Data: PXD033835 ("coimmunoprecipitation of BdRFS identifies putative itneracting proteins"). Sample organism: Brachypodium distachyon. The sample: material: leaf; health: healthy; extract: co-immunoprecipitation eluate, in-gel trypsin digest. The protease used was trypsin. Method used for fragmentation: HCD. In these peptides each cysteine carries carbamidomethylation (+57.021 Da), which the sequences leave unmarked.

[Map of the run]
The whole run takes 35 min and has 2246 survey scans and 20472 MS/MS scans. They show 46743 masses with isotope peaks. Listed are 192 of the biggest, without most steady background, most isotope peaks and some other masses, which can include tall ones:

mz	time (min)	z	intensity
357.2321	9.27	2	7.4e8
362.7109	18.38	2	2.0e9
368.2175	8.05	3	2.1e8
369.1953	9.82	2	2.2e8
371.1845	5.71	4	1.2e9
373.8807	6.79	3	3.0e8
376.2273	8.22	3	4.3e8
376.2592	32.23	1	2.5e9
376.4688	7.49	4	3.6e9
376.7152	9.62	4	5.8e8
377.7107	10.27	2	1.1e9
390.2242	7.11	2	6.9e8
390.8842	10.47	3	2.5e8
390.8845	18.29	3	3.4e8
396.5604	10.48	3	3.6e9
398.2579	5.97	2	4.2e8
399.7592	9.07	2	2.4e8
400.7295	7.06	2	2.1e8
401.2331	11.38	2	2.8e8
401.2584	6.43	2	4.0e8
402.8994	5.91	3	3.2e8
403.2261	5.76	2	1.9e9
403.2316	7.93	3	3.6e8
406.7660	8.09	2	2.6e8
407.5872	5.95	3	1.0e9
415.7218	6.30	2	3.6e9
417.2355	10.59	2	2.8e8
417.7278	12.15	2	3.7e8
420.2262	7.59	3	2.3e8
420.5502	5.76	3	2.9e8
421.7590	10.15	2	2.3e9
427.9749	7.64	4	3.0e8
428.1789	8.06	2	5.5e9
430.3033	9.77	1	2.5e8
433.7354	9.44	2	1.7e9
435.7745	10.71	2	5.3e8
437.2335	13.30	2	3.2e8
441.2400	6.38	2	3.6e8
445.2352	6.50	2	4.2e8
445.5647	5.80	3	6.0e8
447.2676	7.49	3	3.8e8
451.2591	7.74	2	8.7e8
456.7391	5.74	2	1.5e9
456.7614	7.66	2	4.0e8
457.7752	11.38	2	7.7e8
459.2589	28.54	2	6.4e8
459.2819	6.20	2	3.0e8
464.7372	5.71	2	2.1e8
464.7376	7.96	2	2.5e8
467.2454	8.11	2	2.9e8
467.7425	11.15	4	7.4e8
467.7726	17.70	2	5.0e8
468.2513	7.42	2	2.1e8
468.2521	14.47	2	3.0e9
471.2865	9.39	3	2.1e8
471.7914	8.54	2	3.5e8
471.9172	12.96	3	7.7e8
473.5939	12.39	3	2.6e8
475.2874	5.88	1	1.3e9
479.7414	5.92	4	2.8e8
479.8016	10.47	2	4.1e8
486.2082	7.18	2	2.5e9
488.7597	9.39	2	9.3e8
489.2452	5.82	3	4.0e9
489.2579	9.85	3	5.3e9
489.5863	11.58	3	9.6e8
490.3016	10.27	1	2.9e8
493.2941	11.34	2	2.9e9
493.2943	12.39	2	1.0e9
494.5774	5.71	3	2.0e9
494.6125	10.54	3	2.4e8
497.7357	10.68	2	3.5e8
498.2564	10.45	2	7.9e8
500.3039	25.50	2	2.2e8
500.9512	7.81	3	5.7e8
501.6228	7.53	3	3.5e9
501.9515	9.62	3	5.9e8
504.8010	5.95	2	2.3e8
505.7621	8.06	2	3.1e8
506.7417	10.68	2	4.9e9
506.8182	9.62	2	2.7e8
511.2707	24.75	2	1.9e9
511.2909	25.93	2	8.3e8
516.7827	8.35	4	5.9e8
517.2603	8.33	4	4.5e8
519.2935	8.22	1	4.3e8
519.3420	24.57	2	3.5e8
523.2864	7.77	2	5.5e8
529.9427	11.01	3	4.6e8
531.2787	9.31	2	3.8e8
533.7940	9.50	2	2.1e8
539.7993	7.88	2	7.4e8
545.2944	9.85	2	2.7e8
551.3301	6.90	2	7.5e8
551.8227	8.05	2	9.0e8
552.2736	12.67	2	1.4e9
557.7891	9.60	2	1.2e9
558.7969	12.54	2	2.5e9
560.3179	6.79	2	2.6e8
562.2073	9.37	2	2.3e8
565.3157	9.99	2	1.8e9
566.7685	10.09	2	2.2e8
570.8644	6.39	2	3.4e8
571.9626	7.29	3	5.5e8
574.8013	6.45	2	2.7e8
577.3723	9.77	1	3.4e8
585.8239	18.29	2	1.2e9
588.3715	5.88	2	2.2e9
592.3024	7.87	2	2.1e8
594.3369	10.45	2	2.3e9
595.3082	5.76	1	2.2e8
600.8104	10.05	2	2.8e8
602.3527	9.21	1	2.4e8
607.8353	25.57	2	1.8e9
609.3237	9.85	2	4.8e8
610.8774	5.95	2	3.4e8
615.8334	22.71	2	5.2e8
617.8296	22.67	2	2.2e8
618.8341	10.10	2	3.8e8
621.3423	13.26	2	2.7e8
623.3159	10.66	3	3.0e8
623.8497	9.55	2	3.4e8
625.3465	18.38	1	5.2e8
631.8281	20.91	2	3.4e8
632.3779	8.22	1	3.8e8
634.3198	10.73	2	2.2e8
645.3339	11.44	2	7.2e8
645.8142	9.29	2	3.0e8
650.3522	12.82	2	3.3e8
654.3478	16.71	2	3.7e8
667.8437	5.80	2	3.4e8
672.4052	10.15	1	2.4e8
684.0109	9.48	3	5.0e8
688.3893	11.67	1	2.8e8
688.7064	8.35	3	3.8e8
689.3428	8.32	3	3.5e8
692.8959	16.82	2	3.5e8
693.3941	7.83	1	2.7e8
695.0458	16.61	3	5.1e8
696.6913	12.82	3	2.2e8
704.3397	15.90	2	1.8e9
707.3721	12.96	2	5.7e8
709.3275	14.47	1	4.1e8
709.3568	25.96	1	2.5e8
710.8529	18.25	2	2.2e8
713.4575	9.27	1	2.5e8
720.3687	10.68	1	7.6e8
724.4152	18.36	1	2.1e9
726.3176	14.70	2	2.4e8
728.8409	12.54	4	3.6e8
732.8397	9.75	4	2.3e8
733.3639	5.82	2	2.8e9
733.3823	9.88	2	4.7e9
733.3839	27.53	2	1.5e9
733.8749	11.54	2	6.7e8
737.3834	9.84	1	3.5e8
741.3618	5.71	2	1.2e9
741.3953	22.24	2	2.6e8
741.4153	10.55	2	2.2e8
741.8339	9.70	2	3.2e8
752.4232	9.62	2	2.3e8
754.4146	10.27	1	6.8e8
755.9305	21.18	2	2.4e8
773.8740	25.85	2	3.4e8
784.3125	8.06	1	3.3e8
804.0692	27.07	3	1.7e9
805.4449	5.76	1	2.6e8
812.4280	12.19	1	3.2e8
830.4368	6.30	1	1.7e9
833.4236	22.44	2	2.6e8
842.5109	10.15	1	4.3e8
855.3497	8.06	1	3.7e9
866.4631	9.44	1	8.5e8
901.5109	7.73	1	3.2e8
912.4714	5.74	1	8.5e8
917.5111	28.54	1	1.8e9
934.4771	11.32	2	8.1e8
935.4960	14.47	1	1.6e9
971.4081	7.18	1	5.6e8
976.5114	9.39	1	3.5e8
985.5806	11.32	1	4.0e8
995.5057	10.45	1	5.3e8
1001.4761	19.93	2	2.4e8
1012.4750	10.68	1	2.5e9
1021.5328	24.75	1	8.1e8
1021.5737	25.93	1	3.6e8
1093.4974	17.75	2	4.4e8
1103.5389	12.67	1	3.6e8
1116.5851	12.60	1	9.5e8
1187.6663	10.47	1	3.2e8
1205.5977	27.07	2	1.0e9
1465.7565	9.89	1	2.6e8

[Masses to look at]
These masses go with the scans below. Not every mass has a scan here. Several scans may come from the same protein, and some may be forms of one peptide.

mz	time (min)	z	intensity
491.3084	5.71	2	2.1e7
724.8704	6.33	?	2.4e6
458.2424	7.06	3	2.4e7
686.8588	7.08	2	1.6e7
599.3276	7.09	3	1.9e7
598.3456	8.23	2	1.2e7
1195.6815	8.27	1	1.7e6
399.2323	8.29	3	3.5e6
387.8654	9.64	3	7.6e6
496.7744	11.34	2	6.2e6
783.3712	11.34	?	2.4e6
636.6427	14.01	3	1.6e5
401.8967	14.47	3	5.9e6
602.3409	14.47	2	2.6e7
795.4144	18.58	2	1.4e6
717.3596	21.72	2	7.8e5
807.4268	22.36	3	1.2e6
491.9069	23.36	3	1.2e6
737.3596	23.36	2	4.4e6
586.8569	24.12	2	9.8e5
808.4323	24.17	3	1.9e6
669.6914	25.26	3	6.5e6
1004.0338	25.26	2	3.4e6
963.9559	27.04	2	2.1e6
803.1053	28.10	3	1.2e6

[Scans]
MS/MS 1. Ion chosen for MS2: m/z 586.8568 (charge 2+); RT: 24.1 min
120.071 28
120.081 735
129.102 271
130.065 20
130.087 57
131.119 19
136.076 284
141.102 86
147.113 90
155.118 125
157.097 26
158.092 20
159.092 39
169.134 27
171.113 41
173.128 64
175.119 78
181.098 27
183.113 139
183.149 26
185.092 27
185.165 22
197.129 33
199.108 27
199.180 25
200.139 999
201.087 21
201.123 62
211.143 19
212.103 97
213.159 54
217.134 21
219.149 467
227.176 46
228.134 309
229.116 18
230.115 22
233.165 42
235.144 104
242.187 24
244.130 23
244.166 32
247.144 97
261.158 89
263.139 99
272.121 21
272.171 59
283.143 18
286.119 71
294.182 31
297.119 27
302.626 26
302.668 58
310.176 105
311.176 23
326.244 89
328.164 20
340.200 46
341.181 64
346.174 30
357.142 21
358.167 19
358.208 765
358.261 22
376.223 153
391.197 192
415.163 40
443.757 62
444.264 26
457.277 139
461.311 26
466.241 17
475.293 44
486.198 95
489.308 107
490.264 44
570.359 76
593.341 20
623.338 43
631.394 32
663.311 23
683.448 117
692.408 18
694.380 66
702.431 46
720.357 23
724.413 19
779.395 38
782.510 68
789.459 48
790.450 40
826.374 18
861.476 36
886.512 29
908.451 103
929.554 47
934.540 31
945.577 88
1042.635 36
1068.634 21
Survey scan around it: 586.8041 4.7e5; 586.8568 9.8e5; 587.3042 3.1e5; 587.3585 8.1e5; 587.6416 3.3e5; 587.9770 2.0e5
Assigned peaks:
m/z 129.102: y_1-H2O+
m/z 130.087: y_1-NH3+
m/z 136.076: immonium Y
m/z 147.113: y_1+
m/z 200.139: a_2+
m/z 228.134: b_2+
m/z 244.130: y_2-NH3+
m/z 261.158: y_2+
m/z 326.244: internal VIL
m/z 340.200: y_3-H2O+
m/z 341.181: y_3-NH3+
m/z 358.208: y_3+
m/z 376.223: internal IYV
m/z 391.197: b_3+
m/z 457.277: y_4+
m/z 489.308: internal IYVI
m/z 490.264: b_4+
m/z 570.359: y_5+
m/z 683.448: y_6+
m/z 782.510: y_7+
m/z 945.577: y_8+
Best candidate: NIYVILVPNK (0.99)

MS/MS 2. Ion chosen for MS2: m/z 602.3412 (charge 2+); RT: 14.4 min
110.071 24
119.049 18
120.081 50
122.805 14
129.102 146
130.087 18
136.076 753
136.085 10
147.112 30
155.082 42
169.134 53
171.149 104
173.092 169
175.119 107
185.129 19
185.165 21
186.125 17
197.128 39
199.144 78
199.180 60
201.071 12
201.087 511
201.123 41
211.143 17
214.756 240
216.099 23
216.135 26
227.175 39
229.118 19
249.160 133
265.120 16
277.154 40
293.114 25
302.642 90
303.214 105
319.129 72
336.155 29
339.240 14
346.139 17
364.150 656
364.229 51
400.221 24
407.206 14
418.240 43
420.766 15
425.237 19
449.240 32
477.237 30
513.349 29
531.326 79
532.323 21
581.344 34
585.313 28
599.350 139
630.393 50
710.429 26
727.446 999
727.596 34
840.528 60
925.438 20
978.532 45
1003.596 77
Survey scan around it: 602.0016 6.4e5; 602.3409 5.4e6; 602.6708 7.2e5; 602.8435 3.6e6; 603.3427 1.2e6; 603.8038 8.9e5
Assigned peaks:
m/z 129.102: y_1-H2O+
m/z 130.087: y_1-NH3+
m/z 136.076: immonium Y
m/z 147.112: y_1+
m/z 169.134: internal PV-CO
m/z 173.092: a_2+
m/z 197.128: internal PV
m/z 201.087: b_2+
m/z 201.123: internal ID-CO
m/z 211.143: internal LP
m/z 229.118: internal ID
m/z 249.160: internal YL-CO
m/z 265.120: internal EY-CO
m/z 277.154: internal YL
m/z 293.114: internal EY
m/z 303.214: y_2+
m/z 336.155: a_3+
m/z 346.139: b_3-H2O+
m/z 364.150: b_3+
m/z 364.229: y_6++
m/z 418.240: y_3+
m/z 420.766: y_7++
m/z 425.237: internal PVID
m/z 449.240: a_4+
m/z 477.237: b_4+
m/z 531.326: y_4+
m/z 581.344: internal PVIDR
m/z 630.393: y_5+
m/z 727.446: y_6+
m/z 840.528: y_7+
m/z 1003.596: y_8+
Best candidate: AEYLPVIDRK (0.99)

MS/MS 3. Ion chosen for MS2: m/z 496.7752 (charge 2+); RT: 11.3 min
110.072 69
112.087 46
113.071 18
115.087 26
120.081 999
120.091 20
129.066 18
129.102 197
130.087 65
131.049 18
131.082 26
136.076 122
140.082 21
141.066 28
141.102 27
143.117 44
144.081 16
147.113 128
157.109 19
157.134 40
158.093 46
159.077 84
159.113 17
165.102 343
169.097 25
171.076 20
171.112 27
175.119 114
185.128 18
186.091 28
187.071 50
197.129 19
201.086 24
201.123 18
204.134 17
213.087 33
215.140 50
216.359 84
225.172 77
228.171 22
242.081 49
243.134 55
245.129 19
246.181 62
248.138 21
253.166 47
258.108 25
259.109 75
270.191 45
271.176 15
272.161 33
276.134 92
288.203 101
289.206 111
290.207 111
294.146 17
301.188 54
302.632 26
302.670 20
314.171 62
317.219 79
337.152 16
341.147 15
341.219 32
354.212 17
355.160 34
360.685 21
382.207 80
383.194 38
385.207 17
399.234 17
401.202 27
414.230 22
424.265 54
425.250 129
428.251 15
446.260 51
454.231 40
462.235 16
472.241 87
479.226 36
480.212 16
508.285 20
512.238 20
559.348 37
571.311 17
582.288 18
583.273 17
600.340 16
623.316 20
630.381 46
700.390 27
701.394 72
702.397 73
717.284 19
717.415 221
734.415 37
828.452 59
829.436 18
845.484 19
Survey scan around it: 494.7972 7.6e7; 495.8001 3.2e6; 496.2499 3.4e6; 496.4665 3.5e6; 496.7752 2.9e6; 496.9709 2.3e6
Assigned peaks:
m/z 120.081: immonium F
m/z 129.102: y_1-H2O+
m/z 130.087: y_1-NH3+
m/z 147.113: y_1+
m/z 228.171: y_2-H2O+
m/z 246.181: y_2+
m/z 248.138: a_2+
m/z 259.109: b_2-NH3+
m/z 272.161: internal SAL
m/z 276.134: b_2+
m/z 314.171: internal ALE
m/z 317.219: y_3+
m/z 385.207: internal ALEA
m/z 401.202: internal SALE
m/z 414.230: y_8-H2O++
m/z 428.251: y_4-H2O+
m/z 446.260: y_4+
m/z 559.348: y_5+
m/z 630.381: y_6+
m/z 700.390: y_7-NH3+
m/z 717.415: y_7+
m/z 828.452: y_8-NH3+
Best candidate: FQSALEAVK (0.99)

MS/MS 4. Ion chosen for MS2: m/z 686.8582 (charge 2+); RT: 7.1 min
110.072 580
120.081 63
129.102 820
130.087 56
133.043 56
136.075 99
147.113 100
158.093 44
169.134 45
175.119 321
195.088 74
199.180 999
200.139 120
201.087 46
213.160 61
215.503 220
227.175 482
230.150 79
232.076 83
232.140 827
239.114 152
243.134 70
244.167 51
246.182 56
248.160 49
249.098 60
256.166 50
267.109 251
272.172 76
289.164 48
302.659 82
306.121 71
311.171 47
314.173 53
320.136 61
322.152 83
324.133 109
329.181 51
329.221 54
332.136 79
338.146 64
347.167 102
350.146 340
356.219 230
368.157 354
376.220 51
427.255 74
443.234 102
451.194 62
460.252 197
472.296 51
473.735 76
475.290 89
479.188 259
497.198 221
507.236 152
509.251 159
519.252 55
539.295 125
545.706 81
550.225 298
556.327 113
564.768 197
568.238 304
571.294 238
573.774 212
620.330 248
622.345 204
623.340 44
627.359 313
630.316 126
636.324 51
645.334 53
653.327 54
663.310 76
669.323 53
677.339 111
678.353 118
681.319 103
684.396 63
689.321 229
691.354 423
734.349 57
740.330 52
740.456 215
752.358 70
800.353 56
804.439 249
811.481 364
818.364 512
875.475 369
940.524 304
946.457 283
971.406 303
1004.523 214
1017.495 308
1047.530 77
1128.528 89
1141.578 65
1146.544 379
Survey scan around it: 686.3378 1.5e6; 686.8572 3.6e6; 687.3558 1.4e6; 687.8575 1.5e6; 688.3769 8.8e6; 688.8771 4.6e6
Assigned peaks:
m/z 158.093: y_1-NH3+
m/z 175.119: y_1+
m/z 199.180: a_2+
m/z 227.175: b_2+
m/z 232.140: y_2+
m/z 311.171: internal EAK-H2O
m/z 314.173: internal IEA
m/z 329.181: internal EAK
m/z 347.167: y_3+
m/z 356.219: b_3+
m/z 427.255: b_4+
m/z 460.252: y_4+
m/z 473.735: y_8++
m/z 509.251: y_9++
m/z 564.768: y_10-H2O++
m/z 571.294: b_10++
m/z 573.774: y_10++
m/z 630.316: y_11++
m/z 684.396: b_6+
m/z 689.321: y_6+
m/z 800.353: y_7-H2O+
m/z 818.364: y_7+
m/z 946.457: y_8+
m/z 1017.495: y_9+
m/z 1128.528: y_10-H2O+
m/z 1141.578: b_10+
m/z 1146.544: y_10+
Best candidate: LIEAKENDIDGR (0.99)

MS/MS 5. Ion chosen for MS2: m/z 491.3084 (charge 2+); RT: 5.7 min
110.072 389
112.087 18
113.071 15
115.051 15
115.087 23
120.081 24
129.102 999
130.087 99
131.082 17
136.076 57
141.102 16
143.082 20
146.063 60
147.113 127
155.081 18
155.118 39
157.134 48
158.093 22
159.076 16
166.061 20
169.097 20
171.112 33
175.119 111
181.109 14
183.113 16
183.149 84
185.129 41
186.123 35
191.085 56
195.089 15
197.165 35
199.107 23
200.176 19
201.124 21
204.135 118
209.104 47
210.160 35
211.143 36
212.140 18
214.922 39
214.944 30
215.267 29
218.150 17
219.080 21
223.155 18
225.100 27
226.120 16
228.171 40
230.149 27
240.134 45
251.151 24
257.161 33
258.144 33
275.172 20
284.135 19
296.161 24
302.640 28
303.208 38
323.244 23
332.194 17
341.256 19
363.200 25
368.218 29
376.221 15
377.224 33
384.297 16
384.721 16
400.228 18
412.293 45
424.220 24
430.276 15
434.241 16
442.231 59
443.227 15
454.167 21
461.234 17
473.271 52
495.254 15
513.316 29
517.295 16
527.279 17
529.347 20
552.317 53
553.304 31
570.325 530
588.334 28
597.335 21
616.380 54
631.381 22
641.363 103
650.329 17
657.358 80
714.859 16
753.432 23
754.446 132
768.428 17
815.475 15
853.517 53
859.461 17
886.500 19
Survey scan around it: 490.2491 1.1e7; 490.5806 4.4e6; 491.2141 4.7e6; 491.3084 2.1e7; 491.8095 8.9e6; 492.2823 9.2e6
Assigned peaks:
m/z 129.102: y_1-H2O+
m/z 130.087: y_1-NH3+
m/z 147.113: y_1+
m/z 200.176: a_2+
m/z 210.160: b_2-H2O+
m/z 211.143: b_2-NH3+
m/z 228.171: b_2+
m/z 257.161: y_2-H2O+
m/z 258.144: y_2-NH3+
m/z 275.172: y_2+
m/z 296.161: internal PPT
m/z 323.244: b_3-H2O+
m/z 341.256: b_3+
m/z 376.221: y_3+
m/z 384.297: a_4+
m/z 412.293: b_4+
m/z 424.220: internal PPTQ
m/z 473.271: y_4+
m/z 552.317: y_5-H2O+
m/z 553.304: y_5-NH3+
m/z 570.325: y_5+
m/z 641.363: y_6+
m/z 754.446: y_7+
m/z 853.517: y_8+
Best candidate: KVLAPPTQK (0.99)

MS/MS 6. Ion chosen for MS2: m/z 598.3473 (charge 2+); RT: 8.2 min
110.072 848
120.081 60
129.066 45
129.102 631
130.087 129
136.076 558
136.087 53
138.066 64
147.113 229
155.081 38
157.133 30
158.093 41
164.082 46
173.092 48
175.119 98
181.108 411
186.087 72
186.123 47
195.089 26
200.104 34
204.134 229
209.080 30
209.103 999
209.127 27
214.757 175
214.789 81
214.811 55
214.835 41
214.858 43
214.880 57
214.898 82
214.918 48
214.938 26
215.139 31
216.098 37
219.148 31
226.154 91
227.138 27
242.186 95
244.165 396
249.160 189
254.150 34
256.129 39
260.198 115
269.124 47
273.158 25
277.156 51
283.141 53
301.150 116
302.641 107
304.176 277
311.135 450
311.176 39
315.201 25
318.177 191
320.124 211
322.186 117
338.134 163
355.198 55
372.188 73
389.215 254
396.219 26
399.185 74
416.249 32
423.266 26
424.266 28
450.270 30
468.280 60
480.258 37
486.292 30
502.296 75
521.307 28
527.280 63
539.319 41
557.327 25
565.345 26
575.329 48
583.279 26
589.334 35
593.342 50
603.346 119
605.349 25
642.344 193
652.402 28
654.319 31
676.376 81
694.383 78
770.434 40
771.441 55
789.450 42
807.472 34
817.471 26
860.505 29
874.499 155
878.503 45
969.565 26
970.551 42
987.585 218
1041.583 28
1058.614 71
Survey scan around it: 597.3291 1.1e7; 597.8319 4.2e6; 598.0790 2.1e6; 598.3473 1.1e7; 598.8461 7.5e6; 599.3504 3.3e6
Assigned peaks:
m/z 110.072: immonium H
m/z 129.102: y_1-H2O+
m/z 130.087: y_1-NH3+
m/z 147.113: y_1+
m/z 158.093: internal AN-CO
m/z 181.108: a_2+
m/z 186.087: internal AN
m/z 186.123: y_2-H2O+
m/z 204.134: y_2+
m/z 209.103: b_2+
m/z 215.139: internal TI
m/z 301.150: y_3-NH3+
m/z 304.176: b_3-H2O+
m/z 318.177: y_3+
m/z 322.186: b_3+
m/z 372.188: y_4-NH3+
m/z 389.215: y_4+
m/z 480.258: b_5+
m/z 502.296: y_5+
m/z 521.307: y_11-NH3++
m/z 565.345: a_6+
m/z 575.329: b_6-H2O+
m/z 589.334: prec-H2O++
m/z 593.342: b_6+
m/z 603.346: y_6+
m/z 676.376: b_7-H2O+
m/z 694.383: b_7+
m/z 807.472: b_8+
m/z 817.471: y_8+
m/z 860.505: b_9-H2O+
m/z 874.499: y_9+
m/z 878.503: b_9+
m/z 969.565: y_10-H2O+
m/z 970.551: y_10-NH3+
m/z 987.585: y_10+
m/z 1041.583: y_11-NH3+
m/z 1058.614: y_11+
Best candidate: HALGTITIANGK (0.99)

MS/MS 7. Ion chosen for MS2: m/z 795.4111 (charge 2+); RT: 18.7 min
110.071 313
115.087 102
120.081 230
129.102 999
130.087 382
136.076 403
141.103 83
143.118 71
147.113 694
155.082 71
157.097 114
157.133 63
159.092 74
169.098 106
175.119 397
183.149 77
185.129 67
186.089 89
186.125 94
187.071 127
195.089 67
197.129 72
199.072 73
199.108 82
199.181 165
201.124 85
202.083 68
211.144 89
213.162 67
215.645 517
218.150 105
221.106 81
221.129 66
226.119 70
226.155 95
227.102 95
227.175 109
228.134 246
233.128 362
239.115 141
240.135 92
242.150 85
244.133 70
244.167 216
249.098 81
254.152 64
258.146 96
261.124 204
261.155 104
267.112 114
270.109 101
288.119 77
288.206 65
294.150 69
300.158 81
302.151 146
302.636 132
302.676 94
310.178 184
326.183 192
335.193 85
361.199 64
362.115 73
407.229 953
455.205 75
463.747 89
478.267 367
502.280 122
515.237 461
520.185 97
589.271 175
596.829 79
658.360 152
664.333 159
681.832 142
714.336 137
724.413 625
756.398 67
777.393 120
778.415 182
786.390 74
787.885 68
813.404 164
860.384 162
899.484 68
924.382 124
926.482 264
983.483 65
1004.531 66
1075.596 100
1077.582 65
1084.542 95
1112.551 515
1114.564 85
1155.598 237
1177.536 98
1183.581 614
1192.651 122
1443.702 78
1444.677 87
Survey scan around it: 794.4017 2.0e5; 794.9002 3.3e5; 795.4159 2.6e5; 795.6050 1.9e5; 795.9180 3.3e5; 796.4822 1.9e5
Assigned peaks:
m/z 129.102: y_1-H2O+
m/z 130.087: y_1-NH3+
m/z 136.076: immonium Y
m/z 147.113: y_1+
m/z 159.092: immonium W
m/z 300.158: internal LGE
m/z 310.178: y_2+
m/z 407.229: y_3+
m/z 463.747: b_8++
m/z 478.267: y_4+
m/z 515.237: b_4+
m/z 664.333: y_6+
m/z 714.336: b_6+
m/z 786.390: prec-H2O++
m/z 813.404: b_7+
m/z 926.482: b_8+
m/z 1004.531: y_9+
m/z 1075.596: y_10+
m/z 1112.551: b_10+
m/z 1155.598: a_11+
m/z 1183.581: b_11+
m/z 1443.702: b_13+
Best candidate: RGWDAQVLGEAPYK (0.99)

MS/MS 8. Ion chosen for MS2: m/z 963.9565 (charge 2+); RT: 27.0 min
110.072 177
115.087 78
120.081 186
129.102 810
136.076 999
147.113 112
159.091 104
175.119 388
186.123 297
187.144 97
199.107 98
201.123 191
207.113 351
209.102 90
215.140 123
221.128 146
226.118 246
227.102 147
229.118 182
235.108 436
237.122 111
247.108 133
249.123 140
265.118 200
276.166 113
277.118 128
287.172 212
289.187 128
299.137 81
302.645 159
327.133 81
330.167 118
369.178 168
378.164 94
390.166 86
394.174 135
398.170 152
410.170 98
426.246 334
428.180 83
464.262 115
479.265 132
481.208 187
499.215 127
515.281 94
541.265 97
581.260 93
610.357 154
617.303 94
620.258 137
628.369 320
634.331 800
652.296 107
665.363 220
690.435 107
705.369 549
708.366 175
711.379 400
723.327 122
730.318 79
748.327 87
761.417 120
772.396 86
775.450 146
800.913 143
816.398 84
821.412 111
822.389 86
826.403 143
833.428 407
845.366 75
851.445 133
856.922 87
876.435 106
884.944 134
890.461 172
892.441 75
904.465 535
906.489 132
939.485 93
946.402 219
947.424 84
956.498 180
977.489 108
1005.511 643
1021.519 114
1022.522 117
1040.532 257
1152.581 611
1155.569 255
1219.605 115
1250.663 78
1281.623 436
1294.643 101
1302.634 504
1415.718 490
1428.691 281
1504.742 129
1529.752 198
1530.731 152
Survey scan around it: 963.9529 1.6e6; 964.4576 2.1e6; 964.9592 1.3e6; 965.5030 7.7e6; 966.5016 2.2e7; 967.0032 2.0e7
Assigned peaks:
m/z 120.081: immonium F
m/z 136.076: immonium Y
m/z 175.119: y_1+
m/z 207.113: a_2+
m/z 235.108: b_2+
m/z 276.166: y_2+
m/z 378.164: internal TFE
m/z 398.170: b_3+
m/z 410.170: internal YYT-H2O
m/z 428.180: internal YYT
m/z 481.208: b_4-H2O+
m/z 499.215: b_4+
m/z 617.303: y_5-NH3+
m/z 634.331: y_5+
m/z 705.369: y_6+
m/z 816.398: y_7-NH3+
m/z 833.428: y_7+
m/z 904.465: y_8+
m/z 1005.511: y_9+
m/z 1152.581: y_10+
m/z 1281.623: y_11+
m/z 1428.691: y_12+
m/z 1529.752: y_13+
Best candidate: AYYTFEFTAQAPNFTR (0.99)

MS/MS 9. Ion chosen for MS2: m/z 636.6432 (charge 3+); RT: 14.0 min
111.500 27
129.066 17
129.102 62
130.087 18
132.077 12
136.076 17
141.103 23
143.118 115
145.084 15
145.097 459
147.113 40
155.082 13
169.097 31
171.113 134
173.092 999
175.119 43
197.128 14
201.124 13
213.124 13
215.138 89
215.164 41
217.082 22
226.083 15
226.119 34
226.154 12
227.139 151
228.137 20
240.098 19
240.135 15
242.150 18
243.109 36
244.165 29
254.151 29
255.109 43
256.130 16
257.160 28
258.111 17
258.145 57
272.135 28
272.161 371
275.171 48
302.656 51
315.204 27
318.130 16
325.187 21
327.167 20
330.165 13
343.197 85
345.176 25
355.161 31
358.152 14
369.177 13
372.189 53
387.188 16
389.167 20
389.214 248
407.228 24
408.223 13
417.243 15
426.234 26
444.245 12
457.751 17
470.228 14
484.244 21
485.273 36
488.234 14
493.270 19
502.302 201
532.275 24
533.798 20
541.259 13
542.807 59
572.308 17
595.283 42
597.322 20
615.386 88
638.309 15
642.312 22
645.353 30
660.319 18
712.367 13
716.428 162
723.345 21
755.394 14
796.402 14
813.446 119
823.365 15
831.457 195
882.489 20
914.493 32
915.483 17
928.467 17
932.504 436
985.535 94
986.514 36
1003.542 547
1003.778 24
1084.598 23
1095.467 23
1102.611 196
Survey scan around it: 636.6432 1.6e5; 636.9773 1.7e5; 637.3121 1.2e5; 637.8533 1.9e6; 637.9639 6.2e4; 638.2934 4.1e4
Assigned peaks:
m/z 175.119: y_1+
m/z 255.109: b_2-NH3+
m/z 272.135: b_2+
m/z 407.228: y_7++
m/z 417.243: y_3+
m/z 532.275: y_4+
m/z 595.283: b_5+
m/z 645.353: y_5+
m/z 723.345: b_6+
m/z 813.446: y_7+
m/z 928.467: y_8+
m/z 1095.467: b_9+
Best candidate: DRPPEQEQDPALDIER (0.90)

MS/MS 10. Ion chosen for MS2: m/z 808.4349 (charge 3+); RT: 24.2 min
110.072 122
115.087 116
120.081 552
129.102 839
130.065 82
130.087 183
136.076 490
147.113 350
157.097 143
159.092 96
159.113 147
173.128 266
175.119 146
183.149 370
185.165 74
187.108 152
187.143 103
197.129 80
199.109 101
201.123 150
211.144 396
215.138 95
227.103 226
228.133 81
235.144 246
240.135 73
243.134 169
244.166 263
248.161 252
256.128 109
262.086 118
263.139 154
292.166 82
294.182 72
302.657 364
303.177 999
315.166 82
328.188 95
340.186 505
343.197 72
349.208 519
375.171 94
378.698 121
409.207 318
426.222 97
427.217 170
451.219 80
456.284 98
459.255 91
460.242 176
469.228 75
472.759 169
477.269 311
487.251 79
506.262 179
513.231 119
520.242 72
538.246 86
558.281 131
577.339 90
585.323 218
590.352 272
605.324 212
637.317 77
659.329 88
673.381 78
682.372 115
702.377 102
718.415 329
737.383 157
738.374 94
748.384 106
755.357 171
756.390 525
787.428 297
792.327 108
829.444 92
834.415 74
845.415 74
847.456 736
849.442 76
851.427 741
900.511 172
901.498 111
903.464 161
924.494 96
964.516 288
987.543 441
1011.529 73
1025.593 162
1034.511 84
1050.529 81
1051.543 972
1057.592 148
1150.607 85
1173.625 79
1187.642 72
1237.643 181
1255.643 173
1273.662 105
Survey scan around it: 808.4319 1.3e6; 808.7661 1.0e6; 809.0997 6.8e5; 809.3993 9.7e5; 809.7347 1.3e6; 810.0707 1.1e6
Assigned peaks:
m/z 129.102: y_1-H2O+
m/z 130.087: y_1-NH3+
m/z 136.076: immonium Y
m/z 147.113: y_1+
m/z 235.144: a_2+
m/z 248.161: y_2+
m/z 263.139: b_2+
m/z 315.166: internal SIN
m/z 328.188: internal DVI
m/z 340.186: internal IEP
m/z 343.197: internal KDV
m/z 349.208: y_3+
m/z 375.171: internal INM[Oxidation]
m/z 426.222: y_7++
m/z 427.217: internal PLES
m/z 456.284: internal KDVI
m/z 459.255: y_4-H2O+
m/z 460.242: y_4-NH3+
m/z 469.228: internal EPLE
m/z 472.759: b_8++
m/z 477.269: y_4+
m/z 506.262: b_4+
m/z 577.339: a_5+
m/z 590.352: y_5+
m/z 605.324: b_5+
m/z 718.415: b_6+
m/z 737.383: y_6+
m/z 787.428: y_7-CH4SO+
m/z 829.444: b_7-H2O+
m/z 847.456: b_7+
m/z 851.427: y_7+
m/z 900.511: y_8-CH4SO+
m/z 964.516: y_8+
m/z 987.543: y_9-CH4SO+
m/z 1034.511: y_9-NH3+
m/z 1051.543: y_9+
m/z 1057.592: b_9+
m/z 1150.607: y_10+
m/z 1237.643: y_11+
m/z 1255.643: b_11-H2O+
m/z 1273.662: b_11+
Best candidate: VYKDVIEPLESVSINM[Oxidation]IQTTK (0.99)

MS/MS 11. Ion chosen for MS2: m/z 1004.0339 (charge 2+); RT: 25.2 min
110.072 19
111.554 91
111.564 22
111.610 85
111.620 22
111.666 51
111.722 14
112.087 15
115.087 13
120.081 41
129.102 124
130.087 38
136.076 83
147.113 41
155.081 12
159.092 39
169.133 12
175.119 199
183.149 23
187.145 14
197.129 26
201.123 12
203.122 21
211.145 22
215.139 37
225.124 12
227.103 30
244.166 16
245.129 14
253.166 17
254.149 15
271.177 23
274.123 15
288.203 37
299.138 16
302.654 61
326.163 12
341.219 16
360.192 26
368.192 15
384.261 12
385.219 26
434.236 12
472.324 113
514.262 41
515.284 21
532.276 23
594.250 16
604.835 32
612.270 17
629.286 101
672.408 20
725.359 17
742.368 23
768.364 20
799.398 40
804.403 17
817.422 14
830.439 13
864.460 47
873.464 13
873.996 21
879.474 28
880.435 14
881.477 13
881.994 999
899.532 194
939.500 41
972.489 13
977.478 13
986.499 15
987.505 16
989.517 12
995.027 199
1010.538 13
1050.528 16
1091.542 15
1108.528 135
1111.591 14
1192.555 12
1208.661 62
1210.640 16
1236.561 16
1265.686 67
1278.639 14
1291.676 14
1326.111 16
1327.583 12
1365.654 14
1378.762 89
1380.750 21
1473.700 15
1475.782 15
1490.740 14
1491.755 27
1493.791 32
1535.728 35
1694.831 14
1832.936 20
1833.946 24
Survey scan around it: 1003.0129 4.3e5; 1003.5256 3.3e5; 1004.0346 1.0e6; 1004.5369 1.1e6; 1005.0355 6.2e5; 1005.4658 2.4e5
Assigned peaks:
m/z 112.087: immonium R-NH3
m/z 155.081: internal GP
m/z 175.119: y_1+
m/z 271.177: y_2-NH3+
m/z 288.203: y_2+
m/z 384.261: y_3-NH3+
m/z 385.219: internal DIR
m/z 472.324: y_4+
m/z 514.262: b_4+
m/z 604.835: y_11++
m/z 612.270: b_5-NH3+
m/z 629.286: b_5+
m/z 672.408: y_6+
m/z 742.368: b_6+
m/z 768.364: b_14++
m/z 799.398: b_7+
m/z 881.994: y_16++
m/z 899.532: y_8+
m/z 939.500: y_17++
m/z 995.027: prec-H2O++
m/z 1108.528: b_10+
m/z 1208.661: y_11+
m/z 1265.686: y_12+
m/z 1378.762: y_13+
m/z 1475.782: y_14-H2O+
m/z 1493.791: y_14+
m/z 1535.728: b_14+
m/z 1832.936: b_17+
m/z 1833.946: b_17+ isotope
Best candidate: EDIRDLGPPDQVAEALIR (0.99)

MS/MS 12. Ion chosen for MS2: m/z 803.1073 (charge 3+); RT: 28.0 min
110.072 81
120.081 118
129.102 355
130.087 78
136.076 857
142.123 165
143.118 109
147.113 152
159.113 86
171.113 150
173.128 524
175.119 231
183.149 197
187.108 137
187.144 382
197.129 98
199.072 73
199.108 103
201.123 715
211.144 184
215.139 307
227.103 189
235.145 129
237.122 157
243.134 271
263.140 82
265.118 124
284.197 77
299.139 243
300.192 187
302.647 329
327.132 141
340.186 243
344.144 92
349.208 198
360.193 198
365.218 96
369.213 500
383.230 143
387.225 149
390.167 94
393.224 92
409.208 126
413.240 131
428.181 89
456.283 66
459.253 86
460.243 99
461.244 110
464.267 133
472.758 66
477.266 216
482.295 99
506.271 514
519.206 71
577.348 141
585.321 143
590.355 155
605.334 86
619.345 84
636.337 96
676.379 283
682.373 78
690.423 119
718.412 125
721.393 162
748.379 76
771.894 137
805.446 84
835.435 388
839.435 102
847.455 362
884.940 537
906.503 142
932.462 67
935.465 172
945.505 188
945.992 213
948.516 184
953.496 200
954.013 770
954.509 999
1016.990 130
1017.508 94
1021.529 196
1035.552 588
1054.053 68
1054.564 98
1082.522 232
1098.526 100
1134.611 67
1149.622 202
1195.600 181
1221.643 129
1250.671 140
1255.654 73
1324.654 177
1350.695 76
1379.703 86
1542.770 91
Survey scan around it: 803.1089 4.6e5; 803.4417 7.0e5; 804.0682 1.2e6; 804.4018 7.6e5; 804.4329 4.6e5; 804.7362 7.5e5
Compared with scan 10, the neutral mass is about 15.98 Da lighter. The peaks in common include scan 10's b_5+, b_6+, b_7+, b_8++, y_1+, y_3+, y_4+ and y_5+. Shifted by that mass: scan 10's y_6+ to 721.393, y_7+ to 835.435, y_8+ to 948.516, y_9+ to 1035.552, y_10+ to 1134.611.
Assigned peaks:
m/z 129.102: y_1-H2O+
m/z 130.087: y_1-NH3+
m/z 136.076: immonium Y
m/z 147.113: y_1+
m/z 235.145: a_2+
m/z 263.140: b_2+
m/z 300.192: internal VSI
m/z 340.186: internal IEP
m/z 349.208: y_3+
m/z 387.225: internal SVSI
m/z 456.283: internal KDVI
m/z 459.253: y_4-H2O+
m/z 460.243: y_4-NH3+
m/z 472.758: b_8++
m/z 477.266: y_4+
m/z 590.355: y_5+
m/z 605.334: b_5+
m/z 690.423: a_6+
m/z 718.412: b_6+
m/z 721.393: y_6+
m/z 835.435: y_7+
m/z 847.455: b_7+
m/z 948.516: y_8+
m/z 1021.529: b_18-NH3++
m/z 1035.552: y_9+
m/z 1134.611: y_10+
m/z 1221.643: y_11+
m/z 1255.654: b_11-H2O+
m/z 1350.695: y_12+
Best candidate: VYKDVIEPLESVSINMIQTTK (0.90)
Likely interfering peptide: LTYYTPEYETKDTDILAAFR (3+), giving y_1+ 175.119, b_2+ 215.139, y_3+ 393.224, y_5+ 577.348, y_8+ 906.503, y_10+ 1149.622, y_11+ 1250.671, y_13+ 1542.770

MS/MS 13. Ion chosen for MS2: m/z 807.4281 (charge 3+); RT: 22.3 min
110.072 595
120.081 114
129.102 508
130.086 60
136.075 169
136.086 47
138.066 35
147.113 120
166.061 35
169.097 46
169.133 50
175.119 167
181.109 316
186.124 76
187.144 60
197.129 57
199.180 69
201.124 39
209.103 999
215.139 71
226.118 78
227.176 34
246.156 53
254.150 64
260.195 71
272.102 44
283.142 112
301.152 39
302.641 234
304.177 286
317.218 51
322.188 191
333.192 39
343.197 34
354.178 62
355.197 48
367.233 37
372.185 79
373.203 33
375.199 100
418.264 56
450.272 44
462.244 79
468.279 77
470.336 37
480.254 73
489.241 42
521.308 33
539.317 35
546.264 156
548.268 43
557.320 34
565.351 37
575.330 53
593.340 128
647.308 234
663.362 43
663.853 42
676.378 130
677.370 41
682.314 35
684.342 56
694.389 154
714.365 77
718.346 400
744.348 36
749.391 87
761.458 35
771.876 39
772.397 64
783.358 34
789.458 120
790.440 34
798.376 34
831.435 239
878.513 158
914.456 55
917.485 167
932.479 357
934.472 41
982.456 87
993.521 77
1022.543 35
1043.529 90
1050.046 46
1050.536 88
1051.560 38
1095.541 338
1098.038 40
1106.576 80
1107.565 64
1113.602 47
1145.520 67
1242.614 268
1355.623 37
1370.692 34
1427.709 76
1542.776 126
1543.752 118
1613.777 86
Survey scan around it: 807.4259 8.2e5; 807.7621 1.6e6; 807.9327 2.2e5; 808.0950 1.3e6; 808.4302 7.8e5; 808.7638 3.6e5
Compared with scan 6, the neutral mass is about 1224.58 Da heavier. Recurring here: that scan's b_2+, b_3+, b_5+, b_6+, b_7+ and b_9+. Moved by the same mass: scan 6's y_3+ to 1542.776 (y_14+ here), y_4+ to 1613.777 (y_15+ here).
Assigned peaks:
m/z 110.072: immonium H
m/z 120.081: immonium F
m/z 136.075: immonium Y
m/z 175.119: y_1+
m/z 181.109: a_2+
m/z 186.124: internal GK
m/z 187.144: internal TI-CO
m/z 197.129: internal TI-H2O
m/z 209.103: b_2+
m/z 215.139: internal TI
m/z 301.152: internal N[Deamidated]GK
m/z 304.177: b_3-H2O+
m/z 322.188: b_3+
m/z 333.192: internal GKF
m/z 343.197: internal ALGT
m/z 372.185: internal AN[Deamidated]GK
m/z 462.244: b_5-H2O+
m/z 480.254: b_5+
m/z 489.241: y_4+
m/z 546.264: y_5+
m/z 548.268: y_10++
m/z 575.330: b_6-H2O+
m/z 593.340: b_6+
m/z 647.308: y_6+
m/z 663.362: b_13++
m/z 676.378: b_7-H2O+
m/z 694.389: b_7+
m/z 714.365: y_13++
m/z 718.346: y_7+
m/z 771.876: y_14++
m/z 789.458: b_8-H2O+
m/z 831.435: y_8+
m/z 878.513: b_9+
m/z 914.456: y_17++
m/z 932.479: y_9+
m/z 993.521: b_10+
m/z 1050.046: y_20++
m/z 1050.536: b_21-NH3++
m/z 1095.541: y_10+
m/z 1106.576: y_21++
m/z 1242.614: y_11+
m/z 1370.692: y_12+
m/z 1427.709: y_13+
m/z 1542.776: y_14+
m/z 1613.777: y_15+
Best candidate: HALGTITIAN[Deamidated]GKFYTLATGANER (0.99)

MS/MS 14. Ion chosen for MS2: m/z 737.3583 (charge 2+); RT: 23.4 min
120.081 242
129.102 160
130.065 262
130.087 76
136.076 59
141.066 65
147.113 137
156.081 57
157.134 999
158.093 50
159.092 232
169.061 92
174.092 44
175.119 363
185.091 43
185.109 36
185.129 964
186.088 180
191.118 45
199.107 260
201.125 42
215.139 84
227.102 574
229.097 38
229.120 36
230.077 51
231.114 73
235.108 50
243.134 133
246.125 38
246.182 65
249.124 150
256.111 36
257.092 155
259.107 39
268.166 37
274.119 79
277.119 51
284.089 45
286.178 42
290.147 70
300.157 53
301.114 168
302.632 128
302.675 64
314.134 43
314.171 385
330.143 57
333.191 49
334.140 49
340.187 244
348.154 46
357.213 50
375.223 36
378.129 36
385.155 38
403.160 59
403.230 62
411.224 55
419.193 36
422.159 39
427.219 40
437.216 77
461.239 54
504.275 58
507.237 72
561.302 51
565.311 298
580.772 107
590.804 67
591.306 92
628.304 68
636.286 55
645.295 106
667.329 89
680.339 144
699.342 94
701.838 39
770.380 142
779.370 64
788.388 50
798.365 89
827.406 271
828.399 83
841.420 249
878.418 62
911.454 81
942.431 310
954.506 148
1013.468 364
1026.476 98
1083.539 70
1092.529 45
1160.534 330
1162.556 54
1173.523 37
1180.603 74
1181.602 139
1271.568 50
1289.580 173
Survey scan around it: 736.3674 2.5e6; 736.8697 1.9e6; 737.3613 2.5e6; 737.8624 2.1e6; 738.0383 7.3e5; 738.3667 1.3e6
Assigned peaks:
m/z 120.081: immonium F
m/z 157.134: a_2+
m/z 158.093: y_1-NH3+
m/z 175.119: y_1+
m/z 185.129: b_2+
m/z 215.139: internal LE-CO
m/z 243.134: internal LE
m/z 249.124: internal EF-CO
m/z 259.107: internal EF-H2O
m/z 277.119: internal EF
m/z 286.178: a_3+
m/z 290.147: y_2+
m/z 314.171: b_3+
m/z 330.143: internal EFA-H2O
m/z 334.140: internal FAD
m/z 348.154: internal EFA
m/z 378.129: internal DFD
m/z 437.216: y_3+
m/z 461.239: b_4+
m/z 507.237: y_8++
m/z 565.311: y_4+
m/z 580.772: y_9++
m/z 636.286: y_10-H2O++
m/z 645.295: y_10++
m/z 680.339: y_5+
m/z 701.838: y_11++
m/z 827.406: y_6+
m/z 942.431: y_7+
m/z 1013.468: y_8+
m/z 1160.534: y_9+
m/z 1271.568: y_10-H2O+
m/z 1289.580: y_10+
Best candidate: ALEFADFDKFDR (0.99)

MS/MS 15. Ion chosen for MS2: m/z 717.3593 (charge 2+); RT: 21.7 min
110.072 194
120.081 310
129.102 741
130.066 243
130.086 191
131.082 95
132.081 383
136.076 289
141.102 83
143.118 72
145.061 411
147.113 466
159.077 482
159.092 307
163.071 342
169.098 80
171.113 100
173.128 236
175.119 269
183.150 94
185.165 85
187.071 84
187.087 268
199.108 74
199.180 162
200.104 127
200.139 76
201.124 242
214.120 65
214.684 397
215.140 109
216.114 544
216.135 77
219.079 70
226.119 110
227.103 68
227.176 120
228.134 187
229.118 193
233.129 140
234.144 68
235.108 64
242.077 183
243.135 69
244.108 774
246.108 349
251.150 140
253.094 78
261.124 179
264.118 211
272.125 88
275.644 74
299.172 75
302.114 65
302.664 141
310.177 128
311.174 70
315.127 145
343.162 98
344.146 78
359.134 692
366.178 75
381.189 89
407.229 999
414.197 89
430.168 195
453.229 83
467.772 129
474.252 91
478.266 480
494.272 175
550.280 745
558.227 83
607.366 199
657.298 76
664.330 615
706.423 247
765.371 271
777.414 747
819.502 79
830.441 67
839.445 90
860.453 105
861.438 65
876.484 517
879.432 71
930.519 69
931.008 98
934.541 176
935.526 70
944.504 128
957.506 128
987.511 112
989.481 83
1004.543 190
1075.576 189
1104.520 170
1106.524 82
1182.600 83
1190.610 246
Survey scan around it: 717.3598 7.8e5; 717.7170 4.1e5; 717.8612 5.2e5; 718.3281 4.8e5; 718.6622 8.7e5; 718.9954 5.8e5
Compared with scan 7, the neutral mass is about 156.10 Da lighter. Recurring here: scan 7's y_1+, y_2+, y_3+, y_4+, y_6+, y_9+ and y_10+. Moved by the same mass: that scan's b_4+ to 359.134 (b_3+ here), b_6+ to 558.227 (b_5+ here), b_7+ to 657.298 (b_6+ here).
Assigned peaks:
m/z 129.102: y_1-H2O+
m/z 130.086: y_1-NH3+
m/z 136.076: immonium Y
m/z 147.113: y_1+
m/z 159.092: immonium W
m/z 216.114: a_2+
m/z 244.108: b_2+
m/z 299.172: internal AQV
m/z 310.177: y_2+
m/z 359.134: b_3+
m/z 407.229: y_3+
m/z 414.197: internal DAQV
m/z 430.168: b_4+
m/z 478.266: y_4+
m/z 558.227: b_5+
m/z 657.298: b_6+
m/z 664.330: y_6+
m/z 777.414: y_7+
m/z 876.484: y_8+
m/z 987.511: y_9-NH3+
m/z 1004.543: y_9+
m/z 1075.576: y_10+
m/z 1106.524: b_11-H2O+
m/z 1190.610: y_11+
Best candidate: GWDAQVLGEAPYK (0.99)

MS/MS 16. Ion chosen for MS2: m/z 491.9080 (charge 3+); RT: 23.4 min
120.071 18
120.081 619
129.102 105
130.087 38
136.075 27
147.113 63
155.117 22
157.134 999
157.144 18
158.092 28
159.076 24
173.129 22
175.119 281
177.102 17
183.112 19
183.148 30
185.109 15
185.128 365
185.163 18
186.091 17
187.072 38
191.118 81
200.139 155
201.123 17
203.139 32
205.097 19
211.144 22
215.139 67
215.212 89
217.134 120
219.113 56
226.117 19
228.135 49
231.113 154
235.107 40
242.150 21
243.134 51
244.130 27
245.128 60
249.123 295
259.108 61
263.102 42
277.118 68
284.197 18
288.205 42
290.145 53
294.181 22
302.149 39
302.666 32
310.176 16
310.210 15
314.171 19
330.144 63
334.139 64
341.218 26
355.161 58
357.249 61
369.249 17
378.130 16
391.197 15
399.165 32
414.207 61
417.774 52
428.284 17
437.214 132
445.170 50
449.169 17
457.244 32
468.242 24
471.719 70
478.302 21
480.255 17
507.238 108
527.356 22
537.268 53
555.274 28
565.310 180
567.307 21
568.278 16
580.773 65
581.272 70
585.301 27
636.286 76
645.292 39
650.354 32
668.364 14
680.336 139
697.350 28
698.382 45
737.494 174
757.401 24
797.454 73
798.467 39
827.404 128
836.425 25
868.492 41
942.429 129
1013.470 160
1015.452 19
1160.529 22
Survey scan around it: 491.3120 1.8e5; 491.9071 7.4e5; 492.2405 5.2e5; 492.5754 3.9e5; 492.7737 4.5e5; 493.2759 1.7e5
Same neutral mass as scan 14, at another charge and at about the same time. Shared peaks include that scan's y_5+, y_6+, y_7+, y_8+, y_8++, y_9+, y_9++ and y_10++.
Assigned peaks:
m/z 120.081: immonium F
m/z 157.134: a_2+
m/z 158.092: y_1-NH3+
m/z 159.076: internal AD-CO
m/z 175.119: y_1+
m/z 185.128: b_2+
m/z 187.072: internal AD
m/z 215.139: internal LE-CO
m/z 219.113: y_3++
m/z 235.107: internal DF-CO
m/z 243.134: internal LE
m/z 244.130: internal DK
m/z 249.123: internal EF-CO
m/z 259.108: internal EF-H2O
m/z 263.102: internal DF
m/z 277.118: internal EF
m/z 290.145: y_2+
m/z 314.171: b_3+
m/z 334.139: internal FAD
m/z 378.130: internal DFD
m/z 391.197: internal FDK
m/z 414.207: y_6++
m/z 437.214: y_3+
m/z 449.169: internal ADFD
m/z 471.719: y_7++
m/z 507.238: y_8++
m/z 565.310: y_4+
m/z 580.773: y_9++
m/z 581.272: y_9++ isotope
m/z 636.286: y_10-H2O++
m/z 645.292: y_10++
m/z 680.336: y_5+
m/z 827.404: y_6+
m/z 942.429: y_7+
m/z 1013.470: y_8+
m/z 1160.529: y_9+
Best candidate: ALEFADFDKFDR (0.99)

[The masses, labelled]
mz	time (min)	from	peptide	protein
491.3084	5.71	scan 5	KVLAPPTQK	PsbP C-terminal domain-containing protein (A0A0Q3SFS4)
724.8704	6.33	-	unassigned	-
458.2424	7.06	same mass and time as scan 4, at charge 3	LIEAKENDIDGR	PsbP C-terminal domain-containing protein (A0A0Q3SFS4)
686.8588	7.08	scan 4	LIEAKENDIDGR	PsbP C-terminal domain-containing protein (A0A0Q3SFS4)
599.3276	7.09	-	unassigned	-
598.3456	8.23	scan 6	HALGTITIANGK	PsbP C-terminal domain-containing protein (A0A0Q3SFS4)
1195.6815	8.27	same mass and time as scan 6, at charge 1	HALGTITIANGK	PsbP C-terminal domain-containing protein (A0A0Q3SFS4)
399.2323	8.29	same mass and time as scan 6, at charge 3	HALGTITIANGK	PsbP C-terminal domain-containing protein (A0A0Q3SFS4)
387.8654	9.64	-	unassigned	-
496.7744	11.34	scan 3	FQSALEAVK	phosphoglycerate mutase (2,3-diphosphoglycerate-independent) (I1HST7)
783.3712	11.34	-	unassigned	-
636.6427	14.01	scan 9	DRPPEQEQDPALDIER	Translation initiation factor IF-3 (I1IDE7)
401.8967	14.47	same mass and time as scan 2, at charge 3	AEYLPVIDRK	PsbP C-terminal domain-containing protein (A0A0Q3SFS4)
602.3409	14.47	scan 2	AEYLPVIDRK	PsbP C-terminal domain-containing protein (A0A0Q3SFS4)
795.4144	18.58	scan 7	RGWDAQVLGEAPYK	phosphoglycerate mutase (2,3-diphosphoglycerate-independent) (I1HST7)
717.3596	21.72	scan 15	GWDAQVLGEAPYK	phosphoglycerate mutase (2,3-diphosphoglycerate-independent) (I1HST7)
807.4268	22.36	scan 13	HALGTITIAN[Deamidated]GKFYTLATGANER	PsbP C-terminal domain-containing protein (A0A0Q3SFS4)
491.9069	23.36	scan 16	ALEFADFDKFDR	phosphoglycerate mutase (2,3-diphosphoglycerate-independent) (I1HST7)
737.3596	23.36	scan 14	ALEFADFDKFDR	phosphoglycerate mutase (2,3-diphosphoglycerate-independent) (I1HST7)
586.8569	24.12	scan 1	NIYVILVPNK	Translation initiation factor IF-3 (I1IDE7)
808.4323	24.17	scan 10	VYKDVIEPLESVSINM[Oxidation]IQTTK	PsbP C-terminal domain-containing protein (A0A0Q3SFS4)
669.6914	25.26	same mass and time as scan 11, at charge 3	EDIRDLGPPDQVAEALIR	PsbP C-terminal domain-containing protein (A0A0Q3SFS4)
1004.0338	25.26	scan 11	EDIRDLGPPDQVAEALIR	PsbP C-terminal domain-containing protein (A0A0Q3SFS4)
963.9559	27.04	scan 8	AYYTFEFTAQAPNFTR	PsbP C-terminal domain-containing protein (A0A0Q3SFS4)
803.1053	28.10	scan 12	VYKDVIEPLESVSINMIQTTK	PsbP C-terminal domain-containing protein (A0A0Q3SFS4)

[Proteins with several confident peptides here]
- Scans 1 and 9: 2 peptides of Translation initiation factor IF-3 (LOC100826551, I1IDE7). These scans cover residues 77-92 and 246-255 of its 321 residues.
- Scans 2, 4, 5, 6, 8, 10, 11, 12 and 13: 8 peptides of PsbP C-terminal domain-containing protein (LOC100840391, A0A0Q3SFS4). These scans cover residues 141-150, 172-219 and 222-272 of its 294 residues.
- Scans 3, 7, 14, 15 and 16: 4 peptides of phosphoglycerate mutase (2,3-diphosphoglycerate-independent) (LOC100835392, I1HST7). These scans cover residues 223-245 and 296-307 of its 559 residues.